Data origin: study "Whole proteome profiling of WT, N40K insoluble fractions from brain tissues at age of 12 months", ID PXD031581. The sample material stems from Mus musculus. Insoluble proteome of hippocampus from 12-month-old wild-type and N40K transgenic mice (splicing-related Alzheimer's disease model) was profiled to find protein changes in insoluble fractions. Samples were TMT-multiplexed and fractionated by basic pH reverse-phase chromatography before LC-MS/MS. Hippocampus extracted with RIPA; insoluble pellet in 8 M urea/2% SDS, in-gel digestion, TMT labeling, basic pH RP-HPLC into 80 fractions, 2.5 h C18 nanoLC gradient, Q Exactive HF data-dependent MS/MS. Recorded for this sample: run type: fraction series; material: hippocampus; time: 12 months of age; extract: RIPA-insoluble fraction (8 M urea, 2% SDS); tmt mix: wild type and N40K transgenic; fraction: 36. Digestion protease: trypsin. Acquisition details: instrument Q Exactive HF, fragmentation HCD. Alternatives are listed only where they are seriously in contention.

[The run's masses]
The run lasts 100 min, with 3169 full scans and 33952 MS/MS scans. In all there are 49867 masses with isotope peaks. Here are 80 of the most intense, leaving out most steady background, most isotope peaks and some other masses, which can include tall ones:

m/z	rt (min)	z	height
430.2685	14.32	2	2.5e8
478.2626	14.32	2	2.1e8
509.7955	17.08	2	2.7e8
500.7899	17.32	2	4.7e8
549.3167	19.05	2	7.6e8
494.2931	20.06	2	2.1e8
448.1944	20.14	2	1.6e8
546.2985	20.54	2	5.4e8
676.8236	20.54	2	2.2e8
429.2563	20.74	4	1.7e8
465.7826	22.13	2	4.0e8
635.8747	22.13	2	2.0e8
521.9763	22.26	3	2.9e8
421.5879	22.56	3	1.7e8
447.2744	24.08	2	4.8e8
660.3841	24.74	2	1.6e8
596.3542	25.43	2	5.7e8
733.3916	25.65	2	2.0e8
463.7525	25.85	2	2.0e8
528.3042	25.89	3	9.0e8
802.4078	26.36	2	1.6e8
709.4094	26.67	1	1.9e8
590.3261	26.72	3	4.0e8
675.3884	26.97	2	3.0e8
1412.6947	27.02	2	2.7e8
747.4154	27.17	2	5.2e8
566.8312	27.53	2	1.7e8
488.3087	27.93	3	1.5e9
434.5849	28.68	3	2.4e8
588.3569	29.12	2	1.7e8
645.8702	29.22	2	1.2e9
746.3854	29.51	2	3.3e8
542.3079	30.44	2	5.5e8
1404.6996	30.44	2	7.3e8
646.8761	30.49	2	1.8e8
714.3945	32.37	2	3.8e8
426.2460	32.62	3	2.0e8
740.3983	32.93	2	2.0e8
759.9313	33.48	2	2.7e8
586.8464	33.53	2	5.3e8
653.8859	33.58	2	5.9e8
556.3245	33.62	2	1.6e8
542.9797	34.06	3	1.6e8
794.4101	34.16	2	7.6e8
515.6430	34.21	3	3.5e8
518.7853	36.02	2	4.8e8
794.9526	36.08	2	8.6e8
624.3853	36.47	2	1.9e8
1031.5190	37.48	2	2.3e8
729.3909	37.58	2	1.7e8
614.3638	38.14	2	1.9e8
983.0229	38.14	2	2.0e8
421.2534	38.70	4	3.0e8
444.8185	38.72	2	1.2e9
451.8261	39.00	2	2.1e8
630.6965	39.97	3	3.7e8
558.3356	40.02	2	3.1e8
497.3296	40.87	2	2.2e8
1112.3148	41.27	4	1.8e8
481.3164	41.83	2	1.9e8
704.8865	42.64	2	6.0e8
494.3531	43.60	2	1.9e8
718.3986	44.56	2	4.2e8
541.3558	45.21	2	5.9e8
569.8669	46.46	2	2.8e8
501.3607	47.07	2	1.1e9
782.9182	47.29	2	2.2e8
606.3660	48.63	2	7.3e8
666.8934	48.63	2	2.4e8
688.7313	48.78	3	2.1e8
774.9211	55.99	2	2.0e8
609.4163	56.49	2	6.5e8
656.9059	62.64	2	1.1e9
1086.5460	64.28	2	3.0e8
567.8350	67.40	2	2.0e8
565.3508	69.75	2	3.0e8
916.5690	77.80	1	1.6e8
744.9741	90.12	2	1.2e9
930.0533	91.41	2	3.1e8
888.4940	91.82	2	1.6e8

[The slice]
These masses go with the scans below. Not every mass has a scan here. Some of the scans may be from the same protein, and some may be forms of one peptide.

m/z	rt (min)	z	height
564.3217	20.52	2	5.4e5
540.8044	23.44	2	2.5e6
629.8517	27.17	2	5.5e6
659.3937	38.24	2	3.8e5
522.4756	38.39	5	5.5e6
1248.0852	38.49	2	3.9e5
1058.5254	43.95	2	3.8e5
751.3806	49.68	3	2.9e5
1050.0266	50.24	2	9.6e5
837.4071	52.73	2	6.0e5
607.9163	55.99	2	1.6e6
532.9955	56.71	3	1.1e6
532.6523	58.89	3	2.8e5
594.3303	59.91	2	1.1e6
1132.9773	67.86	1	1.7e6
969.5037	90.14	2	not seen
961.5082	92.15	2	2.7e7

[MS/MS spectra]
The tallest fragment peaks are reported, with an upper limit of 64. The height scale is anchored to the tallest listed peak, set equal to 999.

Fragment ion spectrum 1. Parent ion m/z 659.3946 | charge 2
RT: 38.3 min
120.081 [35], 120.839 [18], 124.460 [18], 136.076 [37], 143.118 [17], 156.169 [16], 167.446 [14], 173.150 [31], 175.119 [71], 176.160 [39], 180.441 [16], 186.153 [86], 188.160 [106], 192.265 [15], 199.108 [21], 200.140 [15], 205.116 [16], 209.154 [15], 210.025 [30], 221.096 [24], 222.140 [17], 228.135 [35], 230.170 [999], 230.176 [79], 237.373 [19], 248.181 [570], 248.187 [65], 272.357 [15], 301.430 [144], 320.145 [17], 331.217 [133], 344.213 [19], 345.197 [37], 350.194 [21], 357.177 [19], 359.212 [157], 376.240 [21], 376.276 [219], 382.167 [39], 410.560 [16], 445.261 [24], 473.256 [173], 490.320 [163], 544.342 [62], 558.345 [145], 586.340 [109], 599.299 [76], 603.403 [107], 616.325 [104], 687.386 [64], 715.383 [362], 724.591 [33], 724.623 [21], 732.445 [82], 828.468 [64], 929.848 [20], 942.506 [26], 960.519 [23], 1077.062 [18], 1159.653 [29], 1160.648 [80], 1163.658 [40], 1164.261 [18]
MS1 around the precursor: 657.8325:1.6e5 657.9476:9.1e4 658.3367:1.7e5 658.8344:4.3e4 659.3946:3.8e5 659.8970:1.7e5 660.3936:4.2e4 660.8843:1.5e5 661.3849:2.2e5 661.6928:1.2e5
Matches:
#1 (+229.16)-ENLEINK(+229.16), 0.40
#2 (+229.16)-ENIELNK(+229.16), 0.40
Mass alone cannot separate the I and L versions.
Source protein: Eukaryotic translation initiation factor 3 subunit L (Eif3l, Q8QZY1)
Annotation (top candidate): 230.170 (tag ion), 331.217 (a1), 357.177 (internal NLE), 359.212 (b1), 376.276 (y1), 445.261 (a2), 473.256 (b2), 490.320 (y2), 558.345 (a3), 586.340 (b3), 603.403 (y3), 687.386 (a4), 715.383 (b4), 732.445 (y4), 828.468 (b5), 942.506 (b6)

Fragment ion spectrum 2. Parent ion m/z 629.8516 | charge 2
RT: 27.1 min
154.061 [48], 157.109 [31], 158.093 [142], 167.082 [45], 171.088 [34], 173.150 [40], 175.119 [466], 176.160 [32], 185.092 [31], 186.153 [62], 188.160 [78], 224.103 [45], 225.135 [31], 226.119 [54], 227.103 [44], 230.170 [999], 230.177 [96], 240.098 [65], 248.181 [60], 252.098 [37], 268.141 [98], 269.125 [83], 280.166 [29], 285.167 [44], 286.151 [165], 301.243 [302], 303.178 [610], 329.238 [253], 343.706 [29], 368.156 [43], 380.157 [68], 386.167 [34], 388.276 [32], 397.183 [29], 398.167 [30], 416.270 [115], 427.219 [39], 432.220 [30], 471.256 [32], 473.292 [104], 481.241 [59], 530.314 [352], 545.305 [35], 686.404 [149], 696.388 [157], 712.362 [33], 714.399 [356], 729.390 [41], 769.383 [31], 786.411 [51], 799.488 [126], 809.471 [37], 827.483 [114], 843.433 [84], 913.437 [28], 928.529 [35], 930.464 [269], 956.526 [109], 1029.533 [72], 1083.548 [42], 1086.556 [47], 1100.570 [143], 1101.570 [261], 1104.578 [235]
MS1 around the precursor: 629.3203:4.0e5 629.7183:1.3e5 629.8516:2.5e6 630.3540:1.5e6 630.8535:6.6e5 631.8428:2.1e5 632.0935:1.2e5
Matches:
#1 (+229.16)-VSGGPSLEQR, 0.99
Source protein: Eukaryotic translation initiation factor 3 subunit L (Eif3l, Q8QZY1)
Annotation: 157.109 (y1-H2O), 158.093 (y1-NH3), 167.082 (internal PS-H2O), 175.119 (y1), 185.092 (internal PS), 230.170 (tag ion), 285.167 (y2-H2O), 286.151 (y2-NH3), 301.243 (a1), 303.178 (y2), 329.238 (b1), 388.276 (a2), 416.270 (b2), 427.219 (internal PSLE), 432.220 (y3), 473.292 (b3), 530.314 (b4), 545.305 (y4), 686.404 (a6), 696.388 (b6-H2O), 712.362 (y6-NH3), 714.399 (b6), 729.390 (y6), 769.383 (y7-NH3), 786.411 (y7), 799.488 (a7), 809.471 (b7-H2O), 827.483 (b7), 843.433 (y8), 913.437 (y9-NH3), 928.529 (a8), 930.464 (y9), 956.526 (b8)

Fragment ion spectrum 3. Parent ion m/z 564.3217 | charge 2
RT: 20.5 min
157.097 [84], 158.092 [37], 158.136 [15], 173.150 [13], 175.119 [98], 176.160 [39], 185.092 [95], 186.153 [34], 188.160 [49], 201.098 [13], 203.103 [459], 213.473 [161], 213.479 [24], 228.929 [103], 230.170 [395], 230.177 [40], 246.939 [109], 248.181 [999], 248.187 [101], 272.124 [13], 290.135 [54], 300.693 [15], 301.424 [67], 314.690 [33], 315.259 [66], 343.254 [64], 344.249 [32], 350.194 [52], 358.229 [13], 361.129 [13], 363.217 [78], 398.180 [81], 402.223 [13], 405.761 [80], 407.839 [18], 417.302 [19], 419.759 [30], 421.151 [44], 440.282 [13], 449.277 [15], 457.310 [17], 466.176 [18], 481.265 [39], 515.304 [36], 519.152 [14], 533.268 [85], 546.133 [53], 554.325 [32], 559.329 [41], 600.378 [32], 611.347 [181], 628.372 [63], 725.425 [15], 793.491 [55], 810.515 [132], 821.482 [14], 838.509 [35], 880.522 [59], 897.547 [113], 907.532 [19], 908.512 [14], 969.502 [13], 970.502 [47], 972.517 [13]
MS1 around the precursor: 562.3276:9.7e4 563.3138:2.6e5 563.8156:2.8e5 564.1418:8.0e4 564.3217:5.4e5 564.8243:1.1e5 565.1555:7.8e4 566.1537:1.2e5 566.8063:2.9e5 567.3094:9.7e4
Matches:
#1 (+229.16)-RANGPLSPS, 0.99
Source protein: Ribosomal protein S6 kinase alpha-4 (Rps6ka4, Q9Z2B9)
Annotation: 185.092 (y2-H2O), 203.103 (y2), 230.170 (tag ion), 272.124 (y3-H2O), 290.135 (y3), 314.690 (b4^2+), 363.217 (b5^2+), 419.759 (b6^2+), 440.282 (b2-NH3), 457.310 (b2), 554.325 (b3-NH3), 600.378 (a4), 611.347 (b4-NH3), 628.372 (b4), 725.425 (b5), 810.515 (a6), 821.482 (b6-NH3), 838.509 (b6), 907.532 (b7-H2O), 908.512 (b7-NH3)

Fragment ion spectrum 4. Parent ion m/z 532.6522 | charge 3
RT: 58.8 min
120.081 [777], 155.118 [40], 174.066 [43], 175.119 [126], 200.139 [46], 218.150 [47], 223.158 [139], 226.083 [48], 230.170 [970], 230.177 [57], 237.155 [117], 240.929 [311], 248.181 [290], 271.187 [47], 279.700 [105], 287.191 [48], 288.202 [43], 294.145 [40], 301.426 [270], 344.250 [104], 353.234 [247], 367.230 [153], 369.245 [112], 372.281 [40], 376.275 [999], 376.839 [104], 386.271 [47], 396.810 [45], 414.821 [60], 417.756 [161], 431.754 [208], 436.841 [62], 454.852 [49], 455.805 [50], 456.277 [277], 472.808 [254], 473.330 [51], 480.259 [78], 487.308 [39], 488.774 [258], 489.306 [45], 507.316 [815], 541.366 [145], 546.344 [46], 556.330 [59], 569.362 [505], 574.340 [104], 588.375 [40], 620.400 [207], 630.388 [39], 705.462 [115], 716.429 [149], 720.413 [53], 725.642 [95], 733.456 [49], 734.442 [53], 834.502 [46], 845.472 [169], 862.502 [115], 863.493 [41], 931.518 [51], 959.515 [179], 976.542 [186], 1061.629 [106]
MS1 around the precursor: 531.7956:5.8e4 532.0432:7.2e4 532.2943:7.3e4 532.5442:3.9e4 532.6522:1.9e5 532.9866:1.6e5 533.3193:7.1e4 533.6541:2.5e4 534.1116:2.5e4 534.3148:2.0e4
Matches:
#1 (+229.16)-RSIFENLMK(+229.16), 0.99
Source protein: Phosphatidylinositol-3,5-bisphosphate 3-phosphatase MTMR2 (Mtmr2, Q9Z2D1)
Annotation: 120.081 (imm F), 230.170 (tag ion), 237.155 (b2^2+), 367.230 (b4^2+), 376.275 (y1), 386.271 (b1), 431.754 (b5^2+), 456.277 (b2-NH3), 480.259 (b6-NH3^2+), 488.774 (b6^2+), 489.306 (y2-H2O), 507.316 (y2), 569.362 (b3-NH3), 620.400 (y3), 705.462 (a4), 716.429 (b4-NH3), 733.456 (b4), 734.442 (y4), 834.502 (a5), 845.472 (b5-NH3), 862.502 (b5), 863.493 (y5), 959.515 (b6-NH3), 976.542 (b6)

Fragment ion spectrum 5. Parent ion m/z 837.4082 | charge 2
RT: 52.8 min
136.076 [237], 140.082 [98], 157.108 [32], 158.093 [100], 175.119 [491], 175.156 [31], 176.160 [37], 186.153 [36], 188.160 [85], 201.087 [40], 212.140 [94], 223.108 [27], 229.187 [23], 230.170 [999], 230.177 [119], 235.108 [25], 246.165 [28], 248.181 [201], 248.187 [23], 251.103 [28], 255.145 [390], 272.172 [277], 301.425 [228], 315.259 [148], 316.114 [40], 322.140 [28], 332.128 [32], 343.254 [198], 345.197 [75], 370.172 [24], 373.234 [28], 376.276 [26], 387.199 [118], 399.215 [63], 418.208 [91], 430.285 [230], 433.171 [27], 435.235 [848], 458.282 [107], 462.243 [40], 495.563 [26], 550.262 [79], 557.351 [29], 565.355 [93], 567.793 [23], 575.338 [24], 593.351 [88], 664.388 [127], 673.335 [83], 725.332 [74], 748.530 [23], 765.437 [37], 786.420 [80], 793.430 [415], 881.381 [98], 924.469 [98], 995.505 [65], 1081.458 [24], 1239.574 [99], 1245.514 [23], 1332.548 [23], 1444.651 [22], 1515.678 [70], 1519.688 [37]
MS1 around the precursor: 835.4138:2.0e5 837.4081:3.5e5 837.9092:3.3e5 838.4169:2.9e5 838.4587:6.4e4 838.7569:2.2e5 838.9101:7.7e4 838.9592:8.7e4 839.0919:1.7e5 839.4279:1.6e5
Matches:
#1 (+229.16)-LSYAEMAEDYPR, 0.99
Source protein: H(+)/Cl(-) exchange transporter 6 (Clcn6, O35454)
Annotation: 136.076 (imm Y), 157.108 (y1-H2O), 158.093 (y1-NH3), 175.119 (y1), 201.087 (internal AE), 223.108 (internal SY-CO), 230.170 (tag ion), 235.108 (internal YA), 251.103 (internal SY), 255.145 (y2-NH3), 272.172 (y2), 315.259 (a1), 316.114 (internal AED), 322.140 (internal SYA), 332.128 (internal AEM), 343.254 (b1), 418.208 (y3-NH3), 430.285 (b2), 435.235 (y3), 550.262 (y4), 565.355 (a3), 575.338 (b3-H2O), 593.351 (b3), 664.388 (b4), 765.437 (a5), 793.430 (b5), 881.381 (y7), 924.469 (b6), 995.505 (b7), 1081.458 (y9), 1239.574 (b9)

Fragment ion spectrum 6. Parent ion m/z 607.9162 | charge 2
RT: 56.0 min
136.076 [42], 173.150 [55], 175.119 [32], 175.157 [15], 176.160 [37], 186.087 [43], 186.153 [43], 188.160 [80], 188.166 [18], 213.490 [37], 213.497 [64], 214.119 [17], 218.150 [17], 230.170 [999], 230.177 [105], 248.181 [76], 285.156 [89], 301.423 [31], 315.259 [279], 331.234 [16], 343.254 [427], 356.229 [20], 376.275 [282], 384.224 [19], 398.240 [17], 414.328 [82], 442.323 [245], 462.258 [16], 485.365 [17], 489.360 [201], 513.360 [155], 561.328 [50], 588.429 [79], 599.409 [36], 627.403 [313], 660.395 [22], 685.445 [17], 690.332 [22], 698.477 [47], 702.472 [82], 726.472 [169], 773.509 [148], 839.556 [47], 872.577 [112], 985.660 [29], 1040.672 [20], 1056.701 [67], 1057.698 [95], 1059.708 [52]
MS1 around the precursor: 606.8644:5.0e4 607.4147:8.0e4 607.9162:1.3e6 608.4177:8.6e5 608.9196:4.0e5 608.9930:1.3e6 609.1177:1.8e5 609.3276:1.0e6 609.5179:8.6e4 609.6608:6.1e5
Matches:
#1 (+229.16)-LVANVLK(+229.16), 0.99
Source protein: H(+)/Cl(-) exchange transporter 6 (Clcn6, O35454)
Annotation: 186.087 (internal AN), 214.119 (internal NV), 230.170 (tag ion), 285.156 (internal VAN), 315.259 (a1), 343.254 (b1), 376.275 (y1), 384.224 (internal VANV), 398.240 (internal ANVL), 414.328 (a2), 442.323 (b2), 485.365 (a3), 489.360 (y2), 513.360 (b3), 588.429 (y3), 599.409 (parent-NH3^2+), 627.403 (b4), 685.445 (y4-NH3), 698.477 (a5), 702.472 (y4), 726.472 (b5), 773.509 (y5), 839.556 (b6), 872.577 (y6)

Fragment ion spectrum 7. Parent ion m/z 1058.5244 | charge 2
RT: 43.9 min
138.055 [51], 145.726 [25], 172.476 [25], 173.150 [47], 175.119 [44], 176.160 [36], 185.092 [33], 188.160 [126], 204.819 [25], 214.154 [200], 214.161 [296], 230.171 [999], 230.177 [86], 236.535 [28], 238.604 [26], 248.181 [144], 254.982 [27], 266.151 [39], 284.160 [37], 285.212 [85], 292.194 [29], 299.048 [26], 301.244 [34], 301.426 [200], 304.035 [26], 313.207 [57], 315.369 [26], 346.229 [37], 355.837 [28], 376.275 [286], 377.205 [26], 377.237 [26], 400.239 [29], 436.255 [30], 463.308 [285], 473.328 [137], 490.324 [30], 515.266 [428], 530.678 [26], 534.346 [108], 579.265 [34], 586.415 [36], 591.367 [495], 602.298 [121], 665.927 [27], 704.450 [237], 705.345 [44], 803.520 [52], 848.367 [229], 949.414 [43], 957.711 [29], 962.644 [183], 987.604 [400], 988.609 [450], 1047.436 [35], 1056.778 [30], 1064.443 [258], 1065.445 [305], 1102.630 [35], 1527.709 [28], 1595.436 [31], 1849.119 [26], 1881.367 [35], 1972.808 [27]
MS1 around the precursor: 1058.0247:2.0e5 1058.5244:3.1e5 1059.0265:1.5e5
Matches:
#1 (+229.16)-M(+15.99)SDSMDTDPSVLGASK(+229.16) selected as M+1, 0.99
Source protein: Ras-related protein Rab-3B (Rab3b, Q9CZT8)
Annotation: 230.171 (tag ion), 266.151 (internal PSV-H2O), 284.160 (internal PSV), 376.275 (y1), 377.205 (b1), 400.239 (b2-CH4SO), 463.308 (y2), 515.266 (b3-CH4SO), 534.346 (y3), 579.265 (b3), 591.367 (y4), 602.298 (b4-CH4SO), 704.450 (y5), 803.520 (y6), 848.367 (b6-CH4SO), 949.414 (b7-CH4SO), 987.604 (y8), 988.609 (y8 M+1), 1064.443 (b8-CH4SO), 1065.445 (b8-CH4SO M+1), 1102.630 (y9)

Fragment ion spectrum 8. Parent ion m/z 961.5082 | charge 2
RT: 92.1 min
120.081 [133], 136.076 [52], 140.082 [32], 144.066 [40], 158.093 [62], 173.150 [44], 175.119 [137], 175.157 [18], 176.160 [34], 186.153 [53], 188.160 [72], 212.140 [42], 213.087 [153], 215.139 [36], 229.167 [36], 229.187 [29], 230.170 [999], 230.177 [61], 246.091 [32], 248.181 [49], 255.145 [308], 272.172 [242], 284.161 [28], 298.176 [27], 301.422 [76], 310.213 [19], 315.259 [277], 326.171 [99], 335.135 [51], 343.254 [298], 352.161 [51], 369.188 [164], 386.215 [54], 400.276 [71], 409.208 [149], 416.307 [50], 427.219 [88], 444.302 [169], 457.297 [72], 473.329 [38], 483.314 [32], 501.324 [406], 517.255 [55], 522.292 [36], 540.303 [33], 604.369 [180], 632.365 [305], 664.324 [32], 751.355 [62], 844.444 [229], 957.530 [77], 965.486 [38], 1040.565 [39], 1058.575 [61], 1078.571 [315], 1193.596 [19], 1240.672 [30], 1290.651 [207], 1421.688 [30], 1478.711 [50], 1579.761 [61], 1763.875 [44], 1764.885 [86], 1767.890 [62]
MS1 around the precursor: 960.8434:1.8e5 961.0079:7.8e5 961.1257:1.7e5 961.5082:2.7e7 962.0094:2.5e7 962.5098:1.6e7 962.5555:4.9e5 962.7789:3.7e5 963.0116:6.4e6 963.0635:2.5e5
Matches:
#1 (+229.16)-LTGMPDLTLSFMNPR, 0.99
Source protein: AP-3 complex subunit mu-2 (Ap3m2, Q8R2R9)
Annotation: 120.081 (imm F), 158.093 (y1-NH3), 175.119 (y1), 213.087 (internal PD), 215.139 (internal LT), 230.170 (tag ion), 246.091 (internal MN), 255.145 (y2-NH3), 272.172 (y2), 315.259 (a1), 326.171 (internal PDL), 343.254 (b1), 369.188 (y3-NH3), 386.215 (y3), 416.307 (a2), 427.219 (internal PDLT), 444.302 (b2), 473.329 (a3), 483.314 (b3-H2O), 501.324 (b3), 517.255 (y4), 540.303 (internal PDLTL), 604.369 (a4), 632.365 (b4), 664.324 (y5), 751.355 (y6), 844.444 (b6), 957.530 (b7), 965.486 (y8), 1040.565 (b8-H2O), 1058.575 (b8), 1078.571 (y9), 1193.596 (y10), 1240.672 (b10-H2O), 1290.651 (y11), 1421.688 (y12), 1478.711 (y13), 1579.761 (y14)

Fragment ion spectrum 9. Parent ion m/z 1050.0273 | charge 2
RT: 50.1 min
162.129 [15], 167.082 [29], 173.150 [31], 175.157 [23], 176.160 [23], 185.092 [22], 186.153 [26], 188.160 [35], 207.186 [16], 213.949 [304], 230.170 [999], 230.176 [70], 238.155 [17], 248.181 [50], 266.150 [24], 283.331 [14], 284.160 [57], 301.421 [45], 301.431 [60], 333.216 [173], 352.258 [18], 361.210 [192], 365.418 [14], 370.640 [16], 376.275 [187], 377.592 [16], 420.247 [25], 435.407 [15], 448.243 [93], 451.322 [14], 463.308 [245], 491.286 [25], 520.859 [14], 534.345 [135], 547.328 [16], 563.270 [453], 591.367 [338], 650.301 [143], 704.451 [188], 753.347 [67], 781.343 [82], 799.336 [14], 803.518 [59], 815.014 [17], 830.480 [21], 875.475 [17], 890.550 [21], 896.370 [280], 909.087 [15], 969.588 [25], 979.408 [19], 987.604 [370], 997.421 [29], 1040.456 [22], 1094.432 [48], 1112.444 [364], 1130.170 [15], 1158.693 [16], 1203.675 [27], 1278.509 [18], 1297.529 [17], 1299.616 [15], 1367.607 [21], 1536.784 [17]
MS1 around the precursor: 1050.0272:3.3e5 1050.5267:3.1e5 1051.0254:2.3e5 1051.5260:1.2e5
Matches:
#1 (+229.16)-MSDSMDTDPSVLGASK(+229.16), 0.99
Source protein: Ras-related protein Rab-3B (Rab3b, Q9CZT8)
Annotation: 167.082 (internal PS-H2O), 185.092 (internal PS), 230.170 (tag ion), 266.150 (internal PSV-H2O), 284.160 (internal PSV), 333.216 (a1), 361.210 (b1), 376.275 (y1), 420.247 (a2), 448.243 (b2), 463.308 (y2), 534.345 (y3), 563.270 (b3), 591.367 (y4), 650.301 (b4), 704.451 (y5), 753.347 (a5), 781.343 (b5), 803.518 (y6), 890.550 (y7), 896.370 (b6), 969.588 (y8-H2O), 979.408 (b7-H2O), 987.604 (y8), 997.421 (b7), 1094.432 (b8-H2O), 1112.444 (b8), 1203.675 (y10), 1278.509 (b10-H2O), 1536.784 (y13)

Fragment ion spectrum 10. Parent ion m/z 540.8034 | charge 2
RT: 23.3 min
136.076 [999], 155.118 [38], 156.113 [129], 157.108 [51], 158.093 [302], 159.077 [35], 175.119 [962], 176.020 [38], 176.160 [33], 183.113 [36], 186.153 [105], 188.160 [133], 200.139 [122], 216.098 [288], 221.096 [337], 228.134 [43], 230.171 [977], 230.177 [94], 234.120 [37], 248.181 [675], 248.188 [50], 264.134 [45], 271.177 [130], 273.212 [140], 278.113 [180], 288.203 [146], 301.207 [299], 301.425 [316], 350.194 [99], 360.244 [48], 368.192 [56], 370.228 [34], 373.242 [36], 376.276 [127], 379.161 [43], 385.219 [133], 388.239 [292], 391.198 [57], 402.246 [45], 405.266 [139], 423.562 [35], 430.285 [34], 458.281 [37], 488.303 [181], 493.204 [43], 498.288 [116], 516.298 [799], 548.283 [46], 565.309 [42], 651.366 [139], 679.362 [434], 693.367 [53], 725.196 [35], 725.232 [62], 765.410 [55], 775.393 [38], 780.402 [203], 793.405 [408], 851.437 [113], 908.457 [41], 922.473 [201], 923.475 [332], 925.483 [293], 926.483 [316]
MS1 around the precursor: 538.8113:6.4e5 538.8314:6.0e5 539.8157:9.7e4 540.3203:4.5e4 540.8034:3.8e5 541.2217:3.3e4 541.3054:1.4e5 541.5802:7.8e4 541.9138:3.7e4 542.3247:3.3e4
Matches:
#1 (+229.16)-ASQYNIR, 0.99
Source protein: NEDD8-activating enzyme E1 catalytic subunit (Uba3, Q8C878)
Annotation: 136.076 (imm Y), 157.108 (y1-H2O), 158.093 (y1-NH3), 175.119 (y1), 200.139 (internal NI-CO), 216.098 (internal SQ), 228.134 (internal NI), 230.171 (tag ion), 271.177 (y2-NH3), 273.212 (a1), 278.113 (internal YN), 288.203 (y2), 301.207 (b1), 360.244 (a2), 370.228 (b2-H2O), 379.161 (internal SQY), 385.219 (y3-NH3), 388.239 (b2), 391.198 (internal YNI), 402.246 (y3), 488.303 (a3), 493.204 (internal SQYN), 498.288 (b3-H2O), 516.298 (b3), 548.283 (y4-NH3), 565.309 (y4), 651.366 (a4), 679.362 (b4), 693.367 (y5), 765.410 (a5), 775.393 (b5-H2O), 780.402 (y6), 793.405 (b5)

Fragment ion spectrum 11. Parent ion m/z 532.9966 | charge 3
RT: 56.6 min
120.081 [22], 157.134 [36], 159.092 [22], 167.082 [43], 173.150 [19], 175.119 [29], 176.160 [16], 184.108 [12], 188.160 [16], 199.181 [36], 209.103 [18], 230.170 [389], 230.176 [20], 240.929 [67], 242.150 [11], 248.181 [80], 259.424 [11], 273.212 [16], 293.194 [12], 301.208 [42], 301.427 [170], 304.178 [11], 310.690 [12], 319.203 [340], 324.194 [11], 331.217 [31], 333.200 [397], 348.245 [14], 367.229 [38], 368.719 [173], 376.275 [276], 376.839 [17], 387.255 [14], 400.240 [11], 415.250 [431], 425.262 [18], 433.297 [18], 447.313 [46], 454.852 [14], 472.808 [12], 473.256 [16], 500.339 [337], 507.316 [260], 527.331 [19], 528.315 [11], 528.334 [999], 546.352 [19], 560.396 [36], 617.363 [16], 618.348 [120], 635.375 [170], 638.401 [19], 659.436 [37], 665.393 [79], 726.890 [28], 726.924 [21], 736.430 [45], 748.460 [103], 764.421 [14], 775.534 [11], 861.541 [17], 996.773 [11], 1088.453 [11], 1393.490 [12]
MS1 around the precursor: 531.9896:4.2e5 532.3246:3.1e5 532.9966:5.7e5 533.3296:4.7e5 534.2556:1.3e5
Matches:
#1 (+229.16)-ANLHALIQMK(+229.16), 0.99
Source protein: Rapamycin-insensitive companion of mTOR (Rictor, Q6QI06)
Annotation: 209.103 (internal HA), 230.170 (tag ion), 242.150 (internal IQ), 273.212 (a1), 301.208 (b1), 324.194 (b4-H2O^2+), 333.200 (b4^2+), 368.719 (b5^2+), 376.275 (y1), 387.255 (a2), 415.250 (b2), 425.262 (b6^2+), 500.339 (a3), 507.316 (y2), 528.334 (b3), 617.363 (y3-H2O), 618.348 (y3-NH3), 635.375 (y3), 665.393 (b4), 736.430 (b5), 748.460 (y4), 861.541 (y5)

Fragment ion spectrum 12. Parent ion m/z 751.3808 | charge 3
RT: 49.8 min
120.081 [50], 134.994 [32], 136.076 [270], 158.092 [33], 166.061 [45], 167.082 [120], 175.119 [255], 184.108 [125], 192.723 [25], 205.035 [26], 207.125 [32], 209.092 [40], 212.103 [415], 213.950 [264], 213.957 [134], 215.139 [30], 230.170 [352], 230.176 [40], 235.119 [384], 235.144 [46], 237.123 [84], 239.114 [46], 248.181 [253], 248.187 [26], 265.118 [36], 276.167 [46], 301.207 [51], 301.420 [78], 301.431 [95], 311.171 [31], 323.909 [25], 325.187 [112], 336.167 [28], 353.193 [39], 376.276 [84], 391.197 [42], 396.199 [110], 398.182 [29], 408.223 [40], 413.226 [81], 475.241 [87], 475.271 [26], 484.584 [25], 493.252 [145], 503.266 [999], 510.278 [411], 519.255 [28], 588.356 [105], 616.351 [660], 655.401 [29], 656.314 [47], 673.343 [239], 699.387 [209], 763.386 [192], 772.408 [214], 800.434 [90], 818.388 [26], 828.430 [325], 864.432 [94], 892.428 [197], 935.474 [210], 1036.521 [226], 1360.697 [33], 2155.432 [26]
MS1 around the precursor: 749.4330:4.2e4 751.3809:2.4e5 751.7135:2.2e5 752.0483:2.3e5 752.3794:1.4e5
Matches:
#1 (+229.16)-ASDIM(+15.99)EPNLTYVYPHTR, 0.99
Source protein: H(+)/Cl(-) exchange transporter 6 (Clcn6, O35454)
Annotation: 136.076 (imm Y), 158.092 (y1-NH3), 175.119 (y1), 184.108 (internal PN-CO), 207.125 (internal PH-CO), 212.103 (internal PN), 215.139 (internal LT), 230.170 (tag ion), 235.119 (internal PH), 237.123 (internal TY-CO), 239.114 (internal HT), 265.118 (internal TY), 276.167 (y2), 301.207 (b1), 325.187 (internal PNL), 336.167 (internal PHT), 396.199 (y3-NH3), 398.182 (internal YPH), 413.226 (y3), 475.271 (a3), 493.252 (y4-NH3), 503.266 (b3), 510.278 (y4), 588.356 (a4), 616.351 (b4), 656.314 (y5-NH3), 673.343 (y5), 699.387 (b5-CH4SO), 763.386 (b5), 772.408 (y6), 828.430 (b6-CH4SO), 864.432 (a6), 892.428 (b6), 935.474 (y7), 1036.521 (y8), 1360.697 (y11)

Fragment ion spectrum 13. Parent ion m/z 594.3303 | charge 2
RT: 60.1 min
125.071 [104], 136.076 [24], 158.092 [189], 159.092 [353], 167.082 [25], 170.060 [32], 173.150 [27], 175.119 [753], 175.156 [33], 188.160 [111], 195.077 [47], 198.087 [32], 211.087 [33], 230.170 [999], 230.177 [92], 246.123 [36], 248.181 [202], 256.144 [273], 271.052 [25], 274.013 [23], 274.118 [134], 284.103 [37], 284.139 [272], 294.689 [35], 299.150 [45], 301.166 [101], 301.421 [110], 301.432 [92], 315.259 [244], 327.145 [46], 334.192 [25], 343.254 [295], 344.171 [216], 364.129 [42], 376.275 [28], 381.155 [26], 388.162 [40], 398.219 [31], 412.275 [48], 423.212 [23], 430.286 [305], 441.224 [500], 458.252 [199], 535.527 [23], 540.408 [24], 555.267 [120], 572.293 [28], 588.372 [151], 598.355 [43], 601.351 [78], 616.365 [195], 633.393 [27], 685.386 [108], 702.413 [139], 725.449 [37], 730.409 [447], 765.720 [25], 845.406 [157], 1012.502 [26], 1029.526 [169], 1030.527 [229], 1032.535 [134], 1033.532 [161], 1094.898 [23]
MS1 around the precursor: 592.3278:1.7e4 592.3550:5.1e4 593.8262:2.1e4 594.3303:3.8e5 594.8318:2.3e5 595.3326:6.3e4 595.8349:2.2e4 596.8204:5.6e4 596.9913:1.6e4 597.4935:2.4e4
Matches:
#1 (+229.16)-ISWNPWR, 0.95
Source protein: Proline-rich transmembrane protein 3 (Prrt3, Q6PE13)
Annotation: 158.092 (y1-NH3), 159.092 (imm W), 175.119 (y1), 230.170 (tag ion), 246.123 (internal SW-CO), 256.144 (internal PW-CO), 274.118 (internal SW), 284.139 (internal PW), 315.259 (a1), 343.254 (b1), 344.171 (y2-NH3), 388.162 (internal SWN), 412.275 (b2-H2O), 430.286 (b2), 441.224 (y3-NH3), 458.252 (y3), 555.267 (y4-NH3), 572.293 (y4), 588.372 (a3), 598.355 (b3-H2O), 616.365 (b3), 702.413 (a4), 730.409 (b4), 845.406 (y6)

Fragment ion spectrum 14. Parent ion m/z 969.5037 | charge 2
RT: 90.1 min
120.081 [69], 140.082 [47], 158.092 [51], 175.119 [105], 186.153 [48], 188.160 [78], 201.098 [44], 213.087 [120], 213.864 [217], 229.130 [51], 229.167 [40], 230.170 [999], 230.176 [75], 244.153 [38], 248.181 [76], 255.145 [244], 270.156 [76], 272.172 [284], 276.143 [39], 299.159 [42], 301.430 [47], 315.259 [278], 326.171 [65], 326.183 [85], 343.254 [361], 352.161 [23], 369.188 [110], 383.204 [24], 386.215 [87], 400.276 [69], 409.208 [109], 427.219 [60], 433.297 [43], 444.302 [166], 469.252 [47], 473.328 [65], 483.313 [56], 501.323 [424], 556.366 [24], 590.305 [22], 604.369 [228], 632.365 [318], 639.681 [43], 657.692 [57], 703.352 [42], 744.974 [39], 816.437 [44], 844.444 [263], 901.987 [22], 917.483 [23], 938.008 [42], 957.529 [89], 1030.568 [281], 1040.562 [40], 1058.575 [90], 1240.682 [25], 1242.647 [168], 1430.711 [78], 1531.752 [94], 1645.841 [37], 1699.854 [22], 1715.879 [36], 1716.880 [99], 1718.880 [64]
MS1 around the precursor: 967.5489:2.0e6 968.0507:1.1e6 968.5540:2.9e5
Compared with scan 8, this peptide measures about 15.99 Da heavier. Recurring here: that scan's b3, b4, b6, b7, b8, y1, y2 and y3.
Matches:
#1 (+229.16)-LTGMPDLTLSFM(+15.99)NPR, 0.99
Source protein: AP-3 complex subunit mu-2 (Ap3m2, Q8R2R9)
Annotation: 120.081 (imm F), 158.092 (y1-NH3), 175.119 (y1), 213.087 (internal PD), 230.170 (tag ion), 255.145 (y2-NH3), 272.172 (y2), 315.259 (a1), 326.171 (internal PDL), 343.254 (b1), 369.188 (y3-NH3), 386.215 (y3), 427.219 (internal PDLT), 444.302 (b2), 469.252 (y4-CH4SO), 473.328 (a3), 483.313 (b3-H2O), 501.323 (b3), 604.369 (a4), 632.365 (b4), 703.352 (y6-CH4SO), 816.437 (y7-CH4SO), 844.444 (b6), 917.483 (y8-CH4SO), 957.529 (b7), 1030.568 (y9-CH4SO), 1040.562 (b8-H2O), 1058.575 (b8), 1240.682 (b10-H2O), 1242.647 (y11-CH4SO), 1430.711 (y13-CH4SO), 1531.752 (y14-CH4SO)

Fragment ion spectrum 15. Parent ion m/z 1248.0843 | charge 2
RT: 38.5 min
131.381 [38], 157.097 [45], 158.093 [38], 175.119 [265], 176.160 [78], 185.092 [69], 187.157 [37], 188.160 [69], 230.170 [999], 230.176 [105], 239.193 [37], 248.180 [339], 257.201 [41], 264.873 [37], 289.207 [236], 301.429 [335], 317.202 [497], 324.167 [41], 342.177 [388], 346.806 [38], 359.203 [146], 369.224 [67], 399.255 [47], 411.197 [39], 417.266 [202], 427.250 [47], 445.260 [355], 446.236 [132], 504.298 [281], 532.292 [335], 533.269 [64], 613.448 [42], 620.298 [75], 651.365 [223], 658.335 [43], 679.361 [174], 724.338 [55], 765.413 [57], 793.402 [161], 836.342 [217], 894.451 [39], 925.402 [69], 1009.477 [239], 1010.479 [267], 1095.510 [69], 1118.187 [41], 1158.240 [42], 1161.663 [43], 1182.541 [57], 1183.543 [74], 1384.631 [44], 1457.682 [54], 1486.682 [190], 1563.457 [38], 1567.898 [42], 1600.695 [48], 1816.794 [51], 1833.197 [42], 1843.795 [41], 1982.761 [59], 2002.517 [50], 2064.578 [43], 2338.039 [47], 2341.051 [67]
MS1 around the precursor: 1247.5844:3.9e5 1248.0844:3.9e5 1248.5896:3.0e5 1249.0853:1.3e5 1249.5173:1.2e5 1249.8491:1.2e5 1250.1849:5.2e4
Matches:
#1 (+229.16)-SQSFNTDTTTSGISSMSSSPSR selected as M+1, 0.99
Source protein: Rapamycin-insensitive companion of mTOR (Rictor, Q6QI06)
Annotation: 157.097 (internal SP-CO), 158.093 (y1-NH3), 175.119 (y1), 185.092 (internal SP), 230.170 (tag ion), 289.207 (a1), 317.202 (b1), 342.177 (y3-NH3), 359.203 (y3), 417.266 (a2), 427.250 (b2-H2O), 445.260 (b2), 446.236 (y4), 504.298 (a3), 532.292 (b3), 533.269 (y5), 620.298 (y6), 651.365 (a4), 679.361 (b4), 765.413 (a5), 793.402 (b5), 894.451 (b6), 925.402 (y9), 1009.477 (b7), 1010.479 (b7 M+1), 1095.510 (y11), 1182.541 (y12), 1183.543 (y12 M+1), 1384.631 (y14)

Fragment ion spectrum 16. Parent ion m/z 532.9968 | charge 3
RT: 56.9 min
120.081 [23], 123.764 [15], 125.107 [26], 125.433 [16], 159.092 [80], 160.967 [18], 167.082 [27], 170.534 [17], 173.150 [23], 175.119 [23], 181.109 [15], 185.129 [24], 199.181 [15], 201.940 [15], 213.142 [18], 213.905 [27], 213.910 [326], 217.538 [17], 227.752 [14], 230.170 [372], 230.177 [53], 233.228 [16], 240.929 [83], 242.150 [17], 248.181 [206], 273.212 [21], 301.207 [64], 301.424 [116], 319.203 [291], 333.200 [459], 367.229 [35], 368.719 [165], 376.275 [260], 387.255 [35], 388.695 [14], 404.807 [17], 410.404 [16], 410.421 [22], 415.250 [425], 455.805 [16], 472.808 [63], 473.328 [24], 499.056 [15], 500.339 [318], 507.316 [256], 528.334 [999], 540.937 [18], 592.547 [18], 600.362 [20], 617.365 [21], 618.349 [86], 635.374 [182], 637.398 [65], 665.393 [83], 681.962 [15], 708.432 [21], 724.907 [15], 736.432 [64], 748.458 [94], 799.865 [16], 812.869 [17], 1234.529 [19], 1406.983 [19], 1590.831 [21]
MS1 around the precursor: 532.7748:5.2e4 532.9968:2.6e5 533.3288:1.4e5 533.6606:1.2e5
The same precursor as scan 11 and at about the same time. Shared peaks include that scan's b4, b4^2+, b5, b5^2+, y1, y2, y3 and y4.
Matches:
#1 (+229.16)-ANLHALIQMK(+229.16), 0.99
Source protein: Rapamycin-insensitive companion of mTOR (Rictor, Q6QI06)
Annotation: 185.129 (internal AL), 230.170 (tag ion), 242.150 (internal IQ), 273.212 (a1), 301.207 (b1), 333.200 (b4^2+), 368.719 (b5^2+), 376.275 (y1), 387.255 (a2), 415.250 (b2), 500.339 (a3), 507.316 (y2), 528.334 (b3), 617.365 (y3-H2O), 618.349 (y3-NH3), 635.374 (y3), 637.398 (a4), 665.393 (b4), 708.432 (a5), 736.432 (b5), 748.458 (y4)

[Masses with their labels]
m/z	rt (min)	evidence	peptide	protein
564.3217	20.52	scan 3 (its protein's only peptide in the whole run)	(+229.16)-RANGPLSPS	Rps6ka4 (rests on one peptide)
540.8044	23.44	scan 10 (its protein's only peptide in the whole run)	(+229.16)-ASQYNIR	Uba3 (rests on one peptide)
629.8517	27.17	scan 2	(+229.16)-VSGGPSLEQR	Eif3l
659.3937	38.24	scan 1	(+229.16)-ENLEINK(+229.16) (I or L uncertain)	Eif3l
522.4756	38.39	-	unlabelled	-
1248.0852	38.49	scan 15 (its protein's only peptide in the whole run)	(+229.16)-SQSFNTDTTTSGISSMSSSPSR selected as M+1	Rictor (rests on one peptide)
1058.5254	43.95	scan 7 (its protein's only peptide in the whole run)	(+229.16)-M(+15.99)SDSMDTDPSVLGASK(+229.16) selected as M+1	Rab3b (rests on one peptide)
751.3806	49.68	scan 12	(+229.16)-ASDIM(+15.99)EPNLTYVYPHTR	Clcn6
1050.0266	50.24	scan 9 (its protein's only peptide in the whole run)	(+229.16)-MSDSMDTDPSVLGASK(+229.16)	Rab3b (rests on one peptide)
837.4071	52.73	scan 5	(+229.16)-LSYAEMAEDYPR	Clcn6
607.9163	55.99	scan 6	(+229.16)-LVANVLK(+229.16)	Clcn6
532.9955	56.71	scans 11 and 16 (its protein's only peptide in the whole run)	(+229.16)-ANLHALIQMK(+229.16)	Rictor (rests on one peptide)
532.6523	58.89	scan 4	(+229.16)-RSIFENLMK(+229.16)	Mtmr2
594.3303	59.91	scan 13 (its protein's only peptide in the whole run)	(+229.16)-ISWNPWR	Prrt3 (rests on one peptide)
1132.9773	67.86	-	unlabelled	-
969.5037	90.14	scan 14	(+229.16)-LTGMPDLTLSFM(+15.99)NPR	Ap3m2
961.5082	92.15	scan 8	(+229.16)-LTGMPDLTLSFMNPR	Ap3m2

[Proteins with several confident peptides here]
- Scans 1 and 2: 2 peptides of Eukaryotic translation initiation factor 3 subunit L (Eif3l, Q8QZY1). These scans cover residues 144-153 and 295-301 of its 564 residues.
- Scans 5, 6 and 12: 3 peptides of H(+)/Cl(-) exchange transporter 6 (Clcn6, O35454). These scans cover residues 503-509, 602-618 and 773-784 of its 870 residues.
- Scans 11, 15 and 16: 2 peptides of Rapamycin-insensitive companion of mTOR (Rictor, Q6QI06). These scans cover residues 782-791 and 1216-1237 of its 1708 residues.